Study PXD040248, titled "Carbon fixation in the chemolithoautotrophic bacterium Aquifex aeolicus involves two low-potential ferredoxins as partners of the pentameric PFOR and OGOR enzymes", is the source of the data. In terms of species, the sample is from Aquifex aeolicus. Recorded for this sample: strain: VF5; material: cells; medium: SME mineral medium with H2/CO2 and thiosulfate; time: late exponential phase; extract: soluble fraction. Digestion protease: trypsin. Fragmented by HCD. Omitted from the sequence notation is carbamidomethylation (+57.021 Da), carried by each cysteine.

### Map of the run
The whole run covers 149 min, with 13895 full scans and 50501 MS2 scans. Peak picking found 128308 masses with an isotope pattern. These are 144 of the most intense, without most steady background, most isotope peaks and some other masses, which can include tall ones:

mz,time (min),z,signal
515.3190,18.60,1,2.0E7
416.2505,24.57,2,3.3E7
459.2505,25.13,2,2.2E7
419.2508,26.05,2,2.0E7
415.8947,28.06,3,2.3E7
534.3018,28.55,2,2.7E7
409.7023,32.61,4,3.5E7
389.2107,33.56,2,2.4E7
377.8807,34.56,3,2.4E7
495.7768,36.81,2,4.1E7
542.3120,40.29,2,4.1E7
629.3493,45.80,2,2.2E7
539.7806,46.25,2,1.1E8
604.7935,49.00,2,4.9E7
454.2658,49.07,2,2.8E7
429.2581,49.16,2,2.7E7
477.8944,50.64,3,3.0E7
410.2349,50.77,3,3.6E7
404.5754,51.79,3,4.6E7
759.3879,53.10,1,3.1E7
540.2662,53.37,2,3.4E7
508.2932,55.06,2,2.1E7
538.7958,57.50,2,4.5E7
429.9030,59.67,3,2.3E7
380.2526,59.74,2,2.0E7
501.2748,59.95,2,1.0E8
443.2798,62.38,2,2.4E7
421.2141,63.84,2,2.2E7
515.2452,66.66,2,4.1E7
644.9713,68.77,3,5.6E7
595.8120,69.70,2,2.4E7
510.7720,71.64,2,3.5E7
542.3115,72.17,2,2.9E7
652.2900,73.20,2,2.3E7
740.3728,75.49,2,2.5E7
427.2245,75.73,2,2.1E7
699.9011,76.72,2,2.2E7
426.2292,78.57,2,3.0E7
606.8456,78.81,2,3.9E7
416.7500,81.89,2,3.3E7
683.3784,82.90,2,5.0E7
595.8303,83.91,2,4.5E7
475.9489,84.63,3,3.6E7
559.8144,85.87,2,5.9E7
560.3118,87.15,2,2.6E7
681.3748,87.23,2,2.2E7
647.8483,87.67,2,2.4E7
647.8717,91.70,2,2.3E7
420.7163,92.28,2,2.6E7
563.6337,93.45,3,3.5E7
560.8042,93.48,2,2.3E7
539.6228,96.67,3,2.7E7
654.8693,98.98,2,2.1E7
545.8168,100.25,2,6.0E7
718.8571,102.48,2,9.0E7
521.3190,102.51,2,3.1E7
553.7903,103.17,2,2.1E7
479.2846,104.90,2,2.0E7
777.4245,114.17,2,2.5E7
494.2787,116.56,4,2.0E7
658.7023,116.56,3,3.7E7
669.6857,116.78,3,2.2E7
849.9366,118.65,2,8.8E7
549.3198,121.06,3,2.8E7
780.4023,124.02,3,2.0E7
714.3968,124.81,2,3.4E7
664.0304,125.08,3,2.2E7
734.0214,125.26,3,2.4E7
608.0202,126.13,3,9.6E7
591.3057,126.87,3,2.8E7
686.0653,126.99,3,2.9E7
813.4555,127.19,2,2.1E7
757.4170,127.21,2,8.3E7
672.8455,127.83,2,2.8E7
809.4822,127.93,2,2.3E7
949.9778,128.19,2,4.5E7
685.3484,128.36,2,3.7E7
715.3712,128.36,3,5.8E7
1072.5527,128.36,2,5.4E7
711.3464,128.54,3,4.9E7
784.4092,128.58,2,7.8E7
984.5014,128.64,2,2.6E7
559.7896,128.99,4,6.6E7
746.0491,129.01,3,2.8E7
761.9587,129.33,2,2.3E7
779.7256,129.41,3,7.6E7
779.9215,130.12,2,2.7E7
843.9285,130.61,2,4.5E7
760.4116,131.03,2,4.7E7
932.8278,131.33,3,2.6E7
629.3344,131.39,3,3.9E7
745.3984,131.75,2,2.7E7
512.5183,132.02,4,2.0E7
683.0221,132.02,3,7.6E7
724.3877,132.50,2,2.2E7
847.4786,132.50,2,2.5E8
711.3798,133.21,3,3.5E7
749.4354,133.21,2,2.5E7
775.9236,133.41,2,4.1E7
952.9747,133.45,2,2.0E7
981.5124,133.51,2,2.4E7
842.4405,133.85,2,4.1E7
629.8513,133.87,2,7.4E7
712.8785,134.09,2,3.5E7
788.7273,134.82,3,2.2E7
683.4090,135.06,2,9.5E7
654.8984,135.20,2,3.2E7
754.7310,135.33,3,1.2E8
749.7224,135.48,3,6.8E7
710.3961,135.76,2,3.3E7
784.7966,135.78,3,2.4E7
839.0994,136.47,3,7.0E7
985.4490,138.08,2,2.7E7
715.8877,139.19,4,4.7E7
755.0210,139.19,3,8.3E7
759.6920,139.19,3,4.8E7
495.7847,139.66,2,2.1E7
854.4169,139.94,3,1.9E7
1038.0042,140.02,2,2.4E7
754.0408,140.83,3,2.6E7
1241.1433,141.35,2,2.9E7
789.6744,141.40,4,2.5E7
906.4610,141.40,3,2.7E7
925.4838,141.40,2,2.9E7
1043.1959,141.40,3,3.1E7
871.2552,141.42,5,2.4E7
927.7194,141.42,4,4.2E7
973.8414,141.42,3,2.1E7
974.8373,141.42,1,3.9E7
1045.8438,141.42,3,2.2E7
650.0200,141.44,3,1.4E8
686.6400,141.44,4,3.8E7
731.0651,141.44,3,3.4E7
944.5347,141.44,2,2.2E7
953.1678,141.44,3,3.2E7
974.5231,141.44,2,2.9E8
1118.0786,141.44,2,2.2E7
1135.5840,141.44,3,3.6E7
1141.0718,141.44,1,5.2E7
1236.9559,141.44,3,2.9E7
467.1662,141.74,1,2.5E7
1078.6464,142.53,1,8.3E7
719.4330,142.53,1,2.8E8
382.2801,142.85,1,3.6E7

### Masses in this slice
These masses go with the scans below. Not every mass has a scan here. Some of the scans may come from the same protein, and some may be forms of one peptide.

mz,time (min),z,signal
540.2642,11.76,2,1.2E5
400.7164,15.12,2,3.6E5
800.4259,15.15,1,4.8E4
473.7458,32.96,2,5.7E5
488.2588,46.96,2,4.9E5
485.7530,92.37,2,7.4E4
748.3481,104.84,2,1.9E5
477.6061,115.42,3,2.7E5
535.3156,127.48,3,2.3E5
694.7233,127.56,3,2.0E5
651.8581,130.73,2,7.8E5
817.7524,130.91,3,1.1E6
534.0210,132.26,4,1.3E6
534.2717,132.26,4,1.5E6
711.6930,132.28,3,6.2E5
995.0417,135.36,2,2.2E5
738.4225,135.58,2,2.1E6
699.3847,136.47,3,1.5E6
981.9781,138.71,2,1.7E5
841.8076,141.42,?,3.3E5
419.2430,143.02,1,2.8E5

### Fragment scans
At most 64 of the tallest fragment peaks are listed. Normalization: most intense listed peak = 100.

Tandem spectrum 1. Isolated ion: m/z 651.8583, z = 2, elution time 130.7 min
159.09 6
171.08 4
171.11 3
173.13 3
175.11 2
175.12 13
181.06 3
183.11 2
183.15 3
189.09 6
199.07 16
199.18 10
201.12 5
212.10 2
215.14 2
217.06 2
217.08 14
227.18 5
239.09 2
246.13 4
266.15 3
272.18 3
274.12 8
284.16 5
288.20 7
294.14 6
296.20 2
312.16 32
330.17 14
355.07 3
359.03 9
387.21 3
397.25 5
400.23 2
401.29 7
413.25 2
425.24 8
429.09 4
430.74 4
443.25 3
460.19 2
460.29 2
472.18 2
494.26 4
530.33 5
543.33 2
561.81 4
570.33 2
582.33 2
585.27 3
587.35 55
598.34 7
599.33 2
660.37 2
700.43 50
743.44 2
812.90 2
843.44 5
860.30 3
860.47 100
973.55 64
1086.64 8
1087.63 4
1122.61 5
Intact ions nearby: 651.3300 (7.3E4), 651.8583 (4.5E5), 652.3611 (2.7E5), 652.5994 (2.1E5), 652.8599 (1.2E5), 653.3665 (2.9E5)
Candidates: {"ESILCLGEIIR": "very strong"}
Ions assigned: 860.47 [y7], 973.55 [y8], 587.35 [y5], 700.43 [y6], 312.16 [b3-18], 199.07 [b2-18], 330.17 [b3], 217.08 [b2], 175.12 [y1], 199.18 [internal IL-28], 1086.64 [y9], 425.24 [b4-18], 274.12 [internal LC], 401.29 [y3], 288.20 [y2], 189.09 [a2], 227.18 [internal IL], 201.12 [internal SI], 530.33 [y4], 843.44 [y7-17], 246.13 [internal LC-28], 430.74 [y7^2], 387.21 [internal ILC], 443.25 [b4], 585.27 [b5-18], 173.13 [internal SI-28], 171.11 [internal LG], 460.19 [internal CLGE], 183.11 [internal SI-18], 570.33 [y5-17]

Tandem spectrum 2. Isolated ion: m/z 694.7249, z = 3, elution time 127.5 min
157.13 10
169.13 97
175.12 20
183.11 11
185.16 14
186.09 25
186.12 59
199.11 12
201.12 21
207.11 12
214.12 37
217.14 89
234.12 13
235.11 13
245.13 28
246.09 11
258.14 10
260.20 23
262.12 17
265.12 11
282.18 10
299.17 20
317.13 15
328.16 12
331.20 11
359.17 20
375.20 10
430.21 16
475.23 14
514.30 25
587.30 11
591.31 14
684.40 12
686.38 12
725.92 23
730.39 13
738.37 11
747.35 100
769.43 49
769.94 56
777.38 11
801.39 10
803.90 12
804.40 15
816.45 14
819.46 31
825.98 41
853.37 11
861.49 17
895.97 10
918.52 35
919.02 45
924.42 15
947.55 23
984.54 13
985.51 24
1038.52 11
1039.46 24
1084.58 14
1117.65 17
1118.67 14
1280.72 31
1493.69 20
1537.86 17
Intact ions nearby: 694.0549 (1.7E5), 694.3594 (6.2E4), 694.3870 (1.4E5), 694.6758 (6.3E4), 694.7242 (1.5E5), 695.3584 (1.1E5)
Candidates: {"LMNAISGIYGIKPAYEVIK isolated at M+2": "very strong"}
Ions assigned: 217.14 [a2], 769.94 [y14^2+i], 769.43 [y14^2], 919.02 [y17^2+i], 825.98 [y15^2], 918.52 [y17^2], 1280.72 [y11], 819.46 [y7], 245.13 [b2], 725.92 [y13^2], 947.55 [y8], 260.20 [y2], 359.17 [b3], 299.17 [internal NAI], 1117.65 [y10], 861.49 [y16^2], 1537.86 [y14], 430.21 [b4], 317.13 [internal MNA], 258.14 [internal ISG]

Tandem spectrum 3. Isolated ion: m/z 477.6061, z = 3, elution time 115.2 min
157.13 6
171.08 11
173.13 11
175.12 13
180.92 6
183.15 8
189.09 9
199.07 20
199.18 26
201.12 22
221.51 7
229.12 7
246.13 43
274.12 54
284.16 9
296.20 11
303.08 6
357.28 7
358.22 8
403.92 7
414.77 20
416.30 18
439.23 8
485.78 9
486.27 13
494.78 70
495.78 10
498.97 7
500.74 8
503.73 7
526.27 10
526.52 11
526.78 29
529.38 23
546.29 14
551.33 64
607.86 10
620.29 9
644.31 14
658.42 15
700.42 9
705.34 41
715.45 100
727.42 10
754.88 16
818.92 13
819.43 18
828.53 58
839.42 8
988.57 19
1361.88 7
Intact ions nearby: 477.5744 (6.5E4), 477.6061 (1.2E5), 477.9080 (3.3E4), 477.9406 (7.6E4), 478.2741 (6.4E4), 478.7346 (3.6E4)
Against scan 1, this peptide measures about 128.09 Da heavier. Shifted by that mass: that scan's y2 to 416.30 (y3 here), y3 to 529.38 (y4 here), y4 to 658.42 (y5 here), y5 to 715.45 (y6 here), y6 to 828.53 (y7 here).
Candidates: {"ESILCLGEIIRK": "very strong"}
Ions assigned: 715.45 [y6], 494.78 [y8^2], 551.33 [y9^2], 828.53 [y7], 274.12 [internal LC], 246.13 [internal LC-28], 529.38 [y4], 201.12 [internal SI], 199.07 [b2-18], 414.77 [y7^2], 988.57 [y8], 416.30 [y3], 658.42 [y5], 486.27 [y8-17^2], 173.13 [internal SI-28], 607.86 [y10^2], 485.78 [y8-18^2], 189.09 [a2], 358.22 [y6^2]

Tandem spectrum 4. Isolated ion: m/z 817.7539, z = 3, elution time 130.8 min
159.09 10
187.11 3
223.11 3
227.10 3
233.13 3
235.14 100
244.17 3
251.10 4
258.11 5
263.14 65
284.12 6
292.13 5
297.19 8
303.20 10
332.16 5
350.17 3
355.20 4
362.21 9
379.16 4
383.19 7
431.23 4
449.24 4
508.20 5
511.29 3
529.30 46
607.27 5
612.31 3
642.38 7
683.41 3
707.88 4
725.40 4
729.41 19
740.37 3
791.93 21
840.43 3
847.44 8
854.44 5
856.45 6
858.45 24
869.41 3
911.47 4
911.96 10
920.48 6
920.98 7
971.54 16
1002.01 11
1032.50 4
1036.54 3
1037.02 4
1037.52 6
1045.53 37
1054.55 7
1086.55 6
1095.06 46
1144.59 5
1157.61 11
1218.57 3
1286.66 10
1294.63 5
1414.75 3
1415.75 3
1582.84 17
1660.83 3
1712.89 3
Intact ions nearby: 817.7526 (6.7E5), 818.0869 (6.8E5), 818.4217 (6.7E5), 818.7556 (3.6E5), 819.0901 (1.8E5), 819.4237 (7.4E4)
Candidates: {"YVVSYQEPAKEWLESLPEGVK": "very strong"}
Ions assigned: 235.14 [a2], 263.14 [b2], 529.30 [y5], 1095.06 [y19^2], 1045.53 [y18^2], 858.45 [y8], 791.93 [y14^2], 729.41 [y7], 1582.84 [y14], 971.54 [y9], 1002.01 [y17^2], 1157.61 [y10], 159.09 [imm W], 303.20 [y3], 911.96 [y16-17^2], 1286.66 [y11], 362.21 [b3], 847.44 [y15-18^2], 297.19 [internal PAK], 920.98 [y16^2+i], 642.38 [y6], 383.19 [internal PEGV], 1086.55 [y19-17^2], 1037.52 [y18-17^2+i], 284.12 [internal PEG], 856.45 [y15^2], 920.48 [y16^2], 508.20 [internal SYQE], 1294.63 [b11], 332.16 [internal VSY-18], 1144.59 [y20^2], 292.13 [internal YQ], 258.11 [internal QE], 431.23 [b4-18], 449.24 [b4], 725.40 [internal PAKEWL], 379.16 [internal SYQ], 911.47 [y16-18^2], 251.10 [internal SY], 707.88 [y12^2], 1037.02 [y18-17^2], 227.10 [internal EP], 187.11 [internal VS], 1415.75 [y12+i], 1414.75 [y12], 612.31 [internal PAKEW], 740.37 [b6], 350.17 [internal VSY], 223.11 [internal SY-28]

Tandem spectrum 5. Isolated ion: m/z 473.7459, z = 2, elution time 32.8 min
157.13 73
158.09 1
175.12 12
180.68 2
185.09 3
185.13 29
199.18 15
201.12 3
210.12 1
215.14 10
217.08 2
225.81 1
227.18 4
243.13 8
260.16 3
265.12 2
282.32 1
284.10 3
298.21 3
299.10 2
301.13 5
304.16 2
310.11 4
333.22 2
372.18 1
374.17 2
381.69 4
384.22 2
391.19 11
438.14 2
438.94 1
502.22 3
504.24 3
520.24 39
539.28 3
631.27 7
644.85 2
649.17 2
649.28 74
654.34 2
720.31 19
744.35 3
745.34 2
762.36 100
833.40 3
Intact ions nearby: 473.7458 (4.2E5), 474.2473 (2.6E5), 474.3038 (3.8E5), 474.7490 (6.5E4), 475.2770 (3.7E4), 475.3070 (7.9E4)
Candidates: {"AIIEESER": "very strong"}
Ions assigned: 762.36 [y6], 649.28 [y5], 157.13 [a2], 520.24 [y4], 185.13 [b2], 199.18 [internal II-28], 175.12 [y1], 391.19 [y3], 215.14 [internal IE-28], 243.13 [internal IE], 631.27 [y5-18], 381.69 [y6^2], 227.18 [internal II], 298.21 [b3], 502.22 [y4-18], 744.35 [y6-18], 745.34 [y6-17], 304.16 [y2], 217.08 [internal ES], 374.17 [y3-17], 158.09 [y1-17], 372.18 [internal IEE]

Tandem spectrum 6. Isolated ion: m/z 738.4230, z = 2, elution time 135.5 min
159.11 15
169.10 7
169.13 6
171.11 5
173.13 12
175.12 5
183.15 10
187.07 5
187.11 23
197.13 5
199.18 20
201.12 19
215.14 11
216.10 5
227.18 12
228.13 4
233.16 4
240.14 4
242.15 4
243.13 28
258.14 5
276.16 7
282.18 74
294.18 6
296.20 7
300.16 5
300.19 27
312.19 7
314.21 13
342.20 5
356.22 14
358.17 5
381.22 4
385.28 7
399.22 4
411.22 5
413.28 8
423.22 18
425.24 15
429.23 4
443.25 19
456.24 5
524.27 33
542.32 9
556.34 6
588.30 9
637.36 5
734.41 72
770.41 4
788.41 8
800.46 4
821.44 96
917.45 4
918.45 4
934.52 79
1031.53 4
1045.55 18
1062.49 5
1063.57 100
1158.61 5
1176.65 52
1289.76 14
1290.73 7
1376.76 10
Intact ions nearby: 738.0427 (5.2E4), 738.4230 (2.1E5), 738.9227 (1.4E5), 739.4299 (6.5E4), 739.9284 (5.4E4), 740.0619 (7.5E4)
Candidates: {"VSLLELSPITFEK": "very strong"}
Ions assigned: 1063.57 [y9], 821.44 [y7], 934.52 [y8], 282.18 [b3-18], 734.41 [y6], 1176.65 [y10], 524.27 [y4], 243.13 [internal LE], 300.19 [b3], 187.11 [b2], 199.18 [internal LL-28], 201.12 [internal SL], 443.25 [internal SLLE], 1045.55 [y9-18], 423.22 [y3], 159.11 [a2], 356.22 [internal LLE], 314.21 [internal SLL], 227.18 [internal LL], 173.13 [internal SL-28], 215.14 [internal IT], 1376.76 [y12], 542.32 [b5], 588.30 [internal PITFE], 413.28 [b4], 169.10 [b2-18], 312.19 [internal PIT], 276.16 [y2], 296.20 [internal SLL-18], 385.28 [a4], 294.18 [internal PIT-18], 411.22 [y7^2], 258.14 [y2-18], 637.36 [y5], 197.13 [internal IT-18], 399.22 [internal SPIT]

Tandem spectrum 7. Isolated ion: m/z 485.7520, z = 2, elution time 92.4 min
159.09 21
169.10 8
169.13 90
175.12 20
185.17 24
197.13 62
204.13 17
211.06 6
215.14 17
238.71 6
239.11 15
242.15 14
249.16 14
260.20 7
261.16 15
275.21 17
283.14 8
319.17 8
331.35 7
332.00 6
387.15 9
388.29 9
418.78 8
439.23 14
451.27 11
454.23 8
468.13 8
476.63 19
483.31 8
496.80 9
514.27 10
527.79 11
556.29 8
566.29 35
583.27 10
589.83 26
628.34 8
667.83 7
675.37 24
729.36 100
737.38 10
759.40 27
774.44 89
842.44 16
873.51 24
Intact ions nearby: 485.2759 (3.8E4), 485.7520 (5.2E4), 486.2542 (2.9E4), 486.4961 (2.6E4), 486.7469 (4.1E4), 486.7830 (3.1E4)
Candidates: {"GAIYDYLR": "strong"}
Ions assigned: 729.36 [y5], 566.29 [y4], 175.12 [y1], 842.44 [y6], 242.15 [b3], 451.27 [y3]

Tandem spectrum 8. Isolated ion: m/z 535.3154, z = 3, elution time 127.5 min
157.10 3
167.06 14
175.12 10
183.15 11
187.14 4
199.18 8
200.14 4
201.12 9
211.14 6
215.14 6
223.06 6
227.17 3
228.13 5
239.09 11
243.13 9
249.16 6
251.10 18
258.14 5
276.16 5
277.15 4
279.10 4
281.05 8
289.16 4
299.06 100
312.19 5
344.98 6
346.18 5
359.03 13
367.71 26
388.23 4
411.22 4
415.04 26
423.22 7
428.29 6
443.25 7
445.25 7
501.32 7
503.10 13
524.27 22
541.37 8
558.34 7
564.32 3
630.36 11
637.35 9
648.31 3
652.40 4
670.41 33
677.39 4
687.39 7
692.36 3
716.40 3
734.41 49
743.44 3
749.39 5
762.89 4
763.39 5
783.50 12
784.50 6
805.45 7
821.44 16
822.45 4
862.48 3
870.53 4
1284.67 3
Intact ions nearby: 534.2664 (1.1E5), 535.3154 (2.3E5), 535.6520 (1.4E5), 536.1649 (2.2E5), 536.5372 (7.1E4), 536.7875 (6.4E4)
Against scan 6, the neutral mass is about 128.09 Da heavier. Recurring here: scan 6's y2, y3, y4, y5, y6, y7 and y7^2. Moved by the same mass: scan 6's b3 to 428.29 (b4 here), b4 to 541.37 (b5 here), b5 to 670.41 (b6 here).
Candidates: {"KVSLLELSPITFEK": "very strong"}
Ions assigned: 734.41 [y6], 670.41 [b6], 367.71 [y6^2], 524.27 [y4], 821.44 [y7], 783.50 [b7], 637.35 [y5], 541.37 [b5], 443.25 [internal SLLE], 423.22 [y3], 428.29 [b4], 211.14 [b2-17], 312.19 [internal PIT], 258.14 [y2-18], 276.16 [y2], 411.22 [y7^2], 652.40 [b6-18], 870.53 [b8], 716.40 [y6-18]

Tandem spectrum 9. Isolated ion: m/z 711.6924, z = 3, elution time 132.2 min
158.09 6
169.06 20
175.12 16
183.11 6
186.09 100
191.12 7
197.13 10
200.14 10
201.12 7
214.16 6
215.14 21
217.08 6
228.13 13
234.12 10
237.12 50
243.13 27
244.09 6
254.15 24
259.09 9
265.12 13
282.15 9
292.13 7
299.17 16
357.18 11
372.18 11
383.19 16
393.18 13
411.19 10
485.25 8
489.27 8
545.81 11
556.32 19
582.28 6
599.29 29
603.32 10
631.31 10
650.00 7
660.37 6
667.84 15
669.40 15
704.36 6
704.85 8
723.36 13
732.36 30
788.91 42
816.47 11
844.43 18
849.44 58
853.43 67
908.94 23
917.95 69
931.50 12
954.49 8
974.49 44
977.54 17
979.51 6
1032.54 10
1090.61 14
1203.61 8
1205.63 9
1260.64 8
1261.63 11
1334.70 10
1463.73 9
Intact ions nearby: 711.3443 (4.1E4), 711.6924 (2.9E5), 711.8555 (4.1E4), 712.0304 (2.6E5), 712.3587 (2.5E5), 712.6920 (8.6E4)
Candidates: {"ANLEELEEDLKHINFYR": "very strong"}
Ions assigned: 186.09 [b2], 917.95 [y14^2], 853.43 [y13^2], 849.44 [y6], 974.49 [y15^2], 788.91 [y12^2], 732.36 [y11^2], 599.29 [y4], 243.13 [internal LE], 908.94 [y14-18^2], 215.14 [internal LE-28], 169.06 [b2-17], 844.43 [y13-18^2], 977.54 [y7], 299.17 [b3], 175.12 [y1], 667.84 [y10^2], 1090.61 [y8], 723.36 [y11-18^2], 228.13 [internal NL], 372.18 [internal LEE], 357.18 [internal NLE], 545.81 [y8^2], 1334.70 [y10], 603.32 [y9^2], 200.14 [internal NL-28], 411.19 [b4-17], 1463.73 [y11], 1205.63 [y9], 259.09 [internal EE], 282.15 [b3-17], 485.25 [y3], 489.27 [y7^2], 650.00 [y15^3], 158.09 [a2]

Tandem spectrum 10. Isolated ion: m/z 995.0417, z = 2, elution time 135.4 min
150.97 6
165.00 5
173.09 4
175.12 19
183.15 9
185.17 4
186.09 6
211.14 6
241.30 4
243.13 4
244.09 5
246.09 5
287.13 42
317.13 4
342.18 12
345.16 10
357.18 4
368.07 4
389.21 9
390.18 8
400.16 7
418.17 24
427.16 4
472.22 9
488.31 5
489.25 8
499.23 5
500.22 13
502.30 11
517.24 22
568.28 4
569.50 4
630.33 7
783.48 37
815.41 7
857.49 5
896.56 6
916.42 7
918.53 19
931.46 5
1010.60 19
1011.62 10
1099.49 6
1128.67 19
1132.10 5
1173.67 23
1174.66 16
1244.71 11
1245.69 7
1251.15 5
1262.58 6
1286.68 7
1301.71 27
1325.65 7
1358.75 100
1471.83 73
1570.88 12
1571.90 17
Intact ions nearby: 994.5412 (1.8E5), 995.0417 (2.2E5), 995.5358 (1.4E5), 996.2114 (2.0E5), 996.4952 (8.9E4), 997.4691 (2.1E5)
Candidates: {"TANMVIGGAYNLPAIIVDR isolated at M+1": "very strong"}
Ions assigned: 1358.75 [y13], 1471.83 [y14], 287.13 [b3], 783.48 [y7], 1301.71 [y12], 418.17 [b4], 1173.67 [y10], 517.24 [b5], 175.12 [y1], 1010.60 [y9], 500.22 [b5-17], 1570.88 [y15], 502.30 [y4], 1244.71 [y11], 345.16 [internal NMV], 389.21 [y3], 183.15 [internal LP-28], 390.18 [a4], 489.25 [a5], 630.33 [b6], 815.41 [b9], 400.16 [b4-18], 186.09 [internal AN], 896.56 [y8], 211.14 [internal LP], 499.23 [b5-18], 246.09 [internal NM], 173.09 [b2]

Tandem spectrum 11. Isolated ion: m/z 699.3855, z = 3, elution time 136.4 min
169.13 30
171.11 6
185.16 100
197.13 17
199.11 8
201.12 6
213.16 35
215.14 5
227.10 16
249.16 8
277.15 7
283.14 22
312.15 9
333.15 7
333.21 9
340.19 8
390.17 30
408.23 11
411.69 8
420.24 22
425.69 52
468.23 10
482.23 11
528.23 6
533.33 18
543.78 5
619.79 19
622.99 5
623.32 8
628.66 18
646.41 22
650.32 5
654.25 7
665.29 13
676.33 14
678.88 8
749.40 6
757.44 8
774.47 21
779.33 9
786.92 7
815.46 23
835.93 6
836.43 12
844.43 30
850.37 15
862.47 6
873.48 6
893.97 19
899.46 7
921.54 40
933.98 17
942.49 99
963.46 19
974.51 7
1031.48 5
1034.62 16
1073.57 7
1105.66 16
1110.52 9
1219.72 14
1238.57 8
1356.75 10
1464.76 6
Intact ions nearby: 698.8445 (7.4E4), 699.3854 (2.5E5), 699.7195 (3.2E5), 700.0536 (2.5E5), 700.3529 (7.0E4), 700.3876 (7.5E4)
Candidates: {"VIPVDSEHNALFQLLSSVK": "very strong"}
Ions assigned: 185.16 [a2], 942.49 [y17^2], 921.54 [y8], 213.16 [b2], 169.13 [internal PV-28], 844.43 [y15^2], 420.24 [y4], 646.41 [y6], 774.47 [y7], 893.97 [y16^2], 628.66 [y17^3], 533.33 [y5], 197.13 [internal PV], 933.98 [y17-17^2], 1105.66 [y10], 1034.62 [y9], 665.29 [internal PVDSEH], 836.43 [y15-17^2+i], 1356.75 [y12], 333.21 [y3], 312.15 [internal PVD], 678.88 [y12^2], 757.44 [y7-17], 786.92 [y14^2], 528.23 [internal PVDSE], 835.93 [y15-17^2], 201.12 [internal LS]

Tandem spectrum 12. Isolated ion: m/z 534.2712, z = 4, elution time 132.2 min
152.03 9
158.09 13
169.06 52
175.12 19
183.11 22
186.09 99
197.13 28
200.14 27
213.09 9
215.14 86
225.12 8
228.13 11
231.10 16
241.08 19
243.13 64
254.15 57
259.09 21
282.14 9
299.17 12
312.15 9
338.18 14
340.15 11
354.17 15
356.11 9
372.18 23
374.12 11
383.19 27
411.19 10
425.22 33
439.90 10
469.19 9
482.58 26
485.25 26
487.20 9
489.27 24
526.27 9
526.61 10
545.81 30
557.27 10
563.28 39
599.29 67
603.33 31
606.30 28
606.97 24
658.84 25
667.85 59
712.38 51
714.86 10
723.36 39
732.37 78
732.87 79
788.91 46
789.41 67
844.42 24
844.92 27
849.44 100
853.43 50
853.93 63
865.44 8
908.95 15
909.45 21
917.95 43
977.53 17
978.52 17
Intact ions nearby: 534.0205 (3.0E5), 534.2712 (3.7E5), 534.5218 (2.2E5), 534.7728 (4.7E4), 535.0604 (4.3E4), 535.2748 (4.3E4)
Candidates: {"ANLEELEEDLKHINFYR isolated at M+1": "very strong"}
Ions assigned: 849.44 [y6], 186.09 [b2], 215.14 [internal LE-28], 732.87 [y11^2+i], 732.37 [y11^2], 789.41 [y12^2+i], 599.29 [y4], 243.13 [internal LE], 853.93 [y13^2+i], 667.85 [y10^2], 169.06 [b2-17], 712.38 [y5], 853.43 [y13^2], 788.91 [y12^2], 917.95 [y14^2], 723.36 [y11-18^2], 425.22 [y6^2], 603.33 [y9^2], 545.81 [y8^2], 200.14 [internal NL-28], 844.92 [y13-17^2], 485.25 [y3], 658.84 [y10-18^2], 489.27 [y7^2], 844.42 [y13-18^2], 372.18 [internal LEE], 909.45 [y14-18^2+i], 259.09 [internal EE], 175.12 [y1], 241.08 [internal EE-18], 977.53 [y7], 231.10 [internal EE-28], 908.95 [y14-18^2], 354.17 [internal LEE-18], 158.09 [a2], 299.17 [b3], 228.13 [internal NL], 374.12 [internal EED], 411.19 [b4-17], 526.61 [y12^3+i], 487.20 [internal LEED], 526.27 [y12^3], 356.11 [internal EED-18], 282.14 [b3-17], 225.12 [internal LE-18]

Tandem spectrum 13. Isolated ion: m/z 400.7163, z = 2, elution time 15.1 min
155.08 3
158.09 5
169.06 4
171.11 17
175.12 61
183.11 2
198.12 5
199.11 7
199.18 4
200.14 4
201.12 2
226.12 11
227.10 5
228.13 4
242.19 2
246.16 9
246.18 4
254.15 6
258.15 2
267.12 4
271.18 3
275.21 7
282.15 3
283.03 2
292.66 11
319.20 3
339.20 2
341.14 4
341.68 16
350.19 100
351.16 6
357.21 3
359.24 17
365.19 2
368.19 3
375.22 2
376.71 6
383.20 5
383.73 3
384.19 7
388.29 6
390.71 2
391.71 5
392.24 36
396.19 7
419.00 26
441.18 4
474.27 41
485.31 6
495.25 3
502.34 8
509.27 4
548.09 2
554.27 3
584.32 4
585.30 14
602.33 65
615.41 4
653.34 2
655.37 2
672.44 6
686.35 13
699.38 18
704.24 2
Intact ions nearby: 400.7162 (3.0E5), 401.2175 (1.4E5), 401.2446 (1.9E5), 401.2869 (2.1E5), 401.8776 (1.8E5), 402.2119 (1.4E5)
Candidates: {"TPQDIAR": "very strong"}
Ions assigned: 350.19 [y6^2], 602.33 [y5], 175.12 [y1], 474.27 [y4], 699.38 [y6], 359.24 [y3], 171.11 [a2], 341.68 [y6-17^2], 585.30 [y5-17], 226.12 [internal PQ], 292.66 [y5-18^2], 246.16 [y2], 199.11 [b2], 158.09 [y1-17], 391.71 [precursor-18^2], 198.12 [internal PQ-28], 341.14 [internal PQD], 584.32 [y5-18]

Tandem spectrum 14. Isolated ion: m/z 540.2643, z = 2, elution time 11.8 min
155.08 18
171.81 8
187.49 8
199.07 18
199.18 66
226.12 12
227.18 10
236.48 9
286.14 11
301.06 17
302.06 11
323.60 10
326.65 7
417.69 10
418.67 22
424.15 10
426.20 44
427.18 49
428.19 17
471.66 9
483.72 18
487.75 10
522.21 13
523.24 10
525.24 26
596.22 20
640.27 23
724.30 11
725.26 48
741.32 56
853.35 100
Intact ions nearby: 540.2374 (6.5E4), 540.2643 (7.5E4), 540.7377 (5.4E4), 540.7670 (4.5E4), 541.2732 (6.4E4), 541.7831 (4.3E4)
Candidates: {"LIKECCEK": "very strong"}
Ions assigned: 853.35 [y6], 199.18 [a2], 427.18 [y6^2], 725.26 [y5], 418.67 [y6-17^2], 596.22 [y4], 483.72 [y7^2], 227.18 [b2]

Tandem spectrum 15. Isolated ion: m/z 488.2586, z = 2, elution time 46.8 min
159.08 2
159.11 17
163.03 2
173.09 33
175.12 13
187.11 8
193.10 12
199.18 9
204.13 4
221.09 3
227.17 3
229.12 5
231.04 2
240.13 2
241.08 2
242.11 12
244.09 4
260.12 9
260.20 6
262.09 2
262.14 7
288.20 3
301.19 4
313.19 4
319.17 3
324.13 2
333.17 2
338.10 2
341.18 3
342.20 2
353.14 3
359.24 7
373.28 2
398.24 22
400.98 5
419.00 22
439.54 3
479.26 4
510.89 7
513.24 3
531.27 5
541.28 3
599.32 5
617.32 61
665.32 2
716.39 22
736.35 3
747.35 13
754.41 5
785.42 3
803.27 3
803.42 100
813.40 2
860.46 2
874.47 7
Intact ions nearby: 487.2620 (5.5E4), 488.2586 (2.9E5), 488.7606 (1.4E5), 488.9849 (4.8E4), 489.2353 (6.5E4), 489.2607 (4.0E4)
Candidates: {"TASVEEALR": "very strong"}
Ions assigned: 803.42 [y7], 617.32 [y5], 173.09 [b2], 716.39 [y6], 159.11 [internal SV-28], 175.12 [y1], 242.11 [b3-18], 260.12 [b3], 187.11 [internal SV], 874.47 [y8], 359.24 [y3], 599.32 [y5-18], 229.12 [internal VE], 479.26 [precursor-18^2], 785.42 [y7-18], 288.20 [y2], 341.18 [b4-18], 159.08 [internal AS]

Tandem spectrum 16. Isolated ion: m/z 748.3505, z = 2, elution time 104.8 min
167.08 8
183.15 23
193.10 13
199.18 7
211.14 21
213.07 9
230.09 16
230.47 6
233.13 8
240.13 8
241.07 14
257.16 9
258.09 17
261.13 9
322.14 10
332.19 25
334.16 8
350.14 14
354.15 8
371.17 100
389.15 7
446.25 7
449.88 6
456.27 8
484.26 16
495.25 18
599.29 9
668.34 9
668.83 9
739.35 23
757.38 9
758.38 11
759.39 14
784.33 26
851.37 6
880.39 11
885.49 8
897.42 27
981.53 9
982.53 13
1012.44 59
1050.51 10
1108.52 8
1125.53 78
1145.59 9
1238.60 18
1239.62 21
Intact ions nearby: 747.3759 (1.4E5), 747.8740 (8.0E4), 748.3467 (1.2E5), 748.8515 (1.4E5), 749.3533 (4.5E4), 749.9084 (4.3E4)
Candidates: {"CPILDLCEYGQK": "very strong"}
Ions assigned: 371.17 [b3], 1125.53 [y9], 1012.44 [y8], 897.42 [y7], 784.33 [y6], 332.19 [y3], 739.35 [precursor-18^2], 183.15 [internal PI-28], 1239.62 [y10+i], 211.14 [internal PI], 495.25 [y4], 1238.60 [y10], 258.09 [b2], 484.26 [b4], 230.09 [a2], 350.14 [internal EYG], 880.39 [y7-17], 668.34 [y11^2], 599.29 [b5], 257.16 [y2-18], 456.27 [a4], 389.15 [internal DLC]

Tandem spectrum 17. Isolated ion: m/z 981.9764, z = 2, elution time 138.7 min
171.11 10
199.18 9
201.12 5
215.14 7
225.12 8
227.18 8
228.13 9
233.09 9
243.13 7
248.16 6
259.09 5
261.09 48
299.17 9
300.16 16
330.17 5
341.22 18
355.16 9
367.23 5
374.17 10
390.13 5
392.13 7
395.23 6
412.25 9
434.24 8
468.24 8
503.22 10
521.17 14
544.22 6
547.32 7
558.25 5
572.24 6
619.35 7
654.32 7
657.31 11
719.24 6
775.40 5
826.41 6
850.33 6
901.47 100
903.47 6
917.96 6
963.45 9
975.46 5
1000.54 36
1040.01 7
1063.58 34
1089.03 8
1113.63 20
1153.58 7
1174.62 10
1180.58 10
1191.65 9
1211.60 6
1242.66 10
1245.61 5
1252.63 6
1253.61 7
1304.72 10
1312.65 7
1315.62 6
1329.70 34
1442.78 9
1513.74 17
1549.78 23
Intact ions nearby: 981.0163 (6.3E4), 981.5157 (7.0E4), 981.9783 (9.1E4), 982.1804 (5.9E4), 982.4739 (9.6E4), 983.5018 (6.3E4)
Candidates: {"MEMELSEIVPQELWTK": "very strong"}
Ions assigned: 901.47 [y7], 261.09 [b2], 1000.54 [y8], 1329.70 [y11], 1113.63 [y9], 521.17 [b4], 1242.66 [y10], 374.17 [internal MEL], 503.22 [internal EMEL], 233.09 [a2], 1442.78 [y12], 355.16 [internal PQE], 468.24 [internal PQEL], 434.24 [y3], 225.12 [internal EL-18], 243.13 [internal EL], 654.32 [internal PQELW], 547.32 [y4], 392.13 [b3], 215.14 [internal EL-28], 850.33 [b7], 248.16 [y2], 201.12 [internal LS], 390.13 [internal EME], 330.17 [internal ELS]
Likely also present: VAEEDLIQPTFVIDFPK, 2+, precursor 981.02. Ions: 171.11 [b2], 300.16 [b3], 619.35 [y5], 657.31 [b6], 1063.58 [y9], 1304.72 [y11]

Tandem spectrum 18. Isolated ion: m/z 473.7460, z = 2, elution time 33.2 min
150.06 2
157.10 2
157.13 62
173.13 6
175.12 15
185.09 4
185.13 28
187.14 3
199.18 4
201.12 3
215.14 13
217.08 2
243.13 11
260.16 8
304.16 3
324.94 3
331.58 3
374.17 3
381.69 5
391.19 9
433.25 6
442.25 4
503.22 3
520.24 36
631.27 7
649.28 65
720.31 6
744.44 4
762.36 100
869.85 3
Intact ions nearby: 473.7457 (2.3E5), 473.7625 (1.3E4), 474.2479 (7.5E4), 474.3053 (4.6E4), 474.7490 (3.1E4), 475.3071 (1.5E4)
The same precursor as scan 5 and at about the same time. The peaks in common include that scan's b2, y1, y2, y3, y4, y5, y6 and y6^2.
Candidates: {"AIIEESER": "very strong"}
Ions assigned: 762.36 [y6], 649.28 [y5], 157.13 [a2], 520.24 [y4], 185.13 [b2], 175.12 [y1], 215.14 [internal IE-28], 243.13 [internal IE], 391.19 [y3], 631.27 [y5-18], 381.69 [y6^2], 374.17 [y3-17], 304.16 [y2], 217.08 [internal ES]

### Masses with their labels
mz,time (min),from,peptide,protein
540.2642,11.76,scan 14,LIKECCEK,mutY3
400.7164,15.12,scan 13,TPQDIAR,mutY3
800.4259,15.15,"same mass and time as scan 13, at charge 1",TPQDIAR,mutY3
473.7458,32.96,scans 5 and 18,AIIEESER,dxr
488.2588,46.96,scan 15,TASVEEALR,dxr
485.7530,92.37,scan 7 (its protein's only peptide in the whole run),GAIYDYLR,FliA/WhiG family RNA polymerase sigma factor (A0A7C5Q0K8) (rests on one peptide)
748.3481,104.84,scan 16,CPILDLCEYGQK,mutY3
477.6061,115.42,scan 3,ESILCLGEIIRK,dxr
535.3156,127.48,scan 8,KVSLLELSPITFEK,dxr
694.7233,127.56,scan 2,LMNAISGIYGIKPAYEVIK isolated at M+2,dxr
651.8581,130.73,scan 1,ESILCLGEIIR,dxr
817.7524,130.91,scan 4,YVVSYQEPAKEWLESLPEGVK,dxr
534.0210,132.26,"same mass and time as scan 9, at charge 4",ANLEELEEDLKHINFYR,mutY3
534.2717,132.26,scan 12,ANLEELEEDLKHINFYR isolated at M+1,mutY3
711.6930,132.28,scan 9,ANLEELEEDLKHINFYR,mutY3
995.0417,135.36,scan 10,TANMVIGGAYNLPAIIVDR isolated at M+1,mutY3
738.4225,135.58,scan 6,VSLLELSPITFEK,dxr
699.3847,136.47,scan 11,VIPVDSEHNALFQLLSSVK,dxr
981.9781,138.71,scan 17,MEMELSEIVPQELWTK,mutY3
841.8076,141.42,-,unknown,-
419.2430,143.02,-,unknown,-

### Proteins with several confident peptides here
- Scans 1, 2, 3, 4, 5, 6, 8, 11, 15 and 18: 9 peptides of 1-deoxy-D-xylulose 5-phosphate reductoisomerase (dxr, O66722). These scans cover residues 52-72, 82-108, 119-130, 135-153, 179-187 and 275-288 of its 380 residues.
- Scans 9, 10, 12, 13, 14, 16 and 17: 6 peptides of Endonuclease III (mutY3, O66786). These scans cover residues 78-101, 106-113, 139-157, 177-192 and 215-226 of its 232 residues.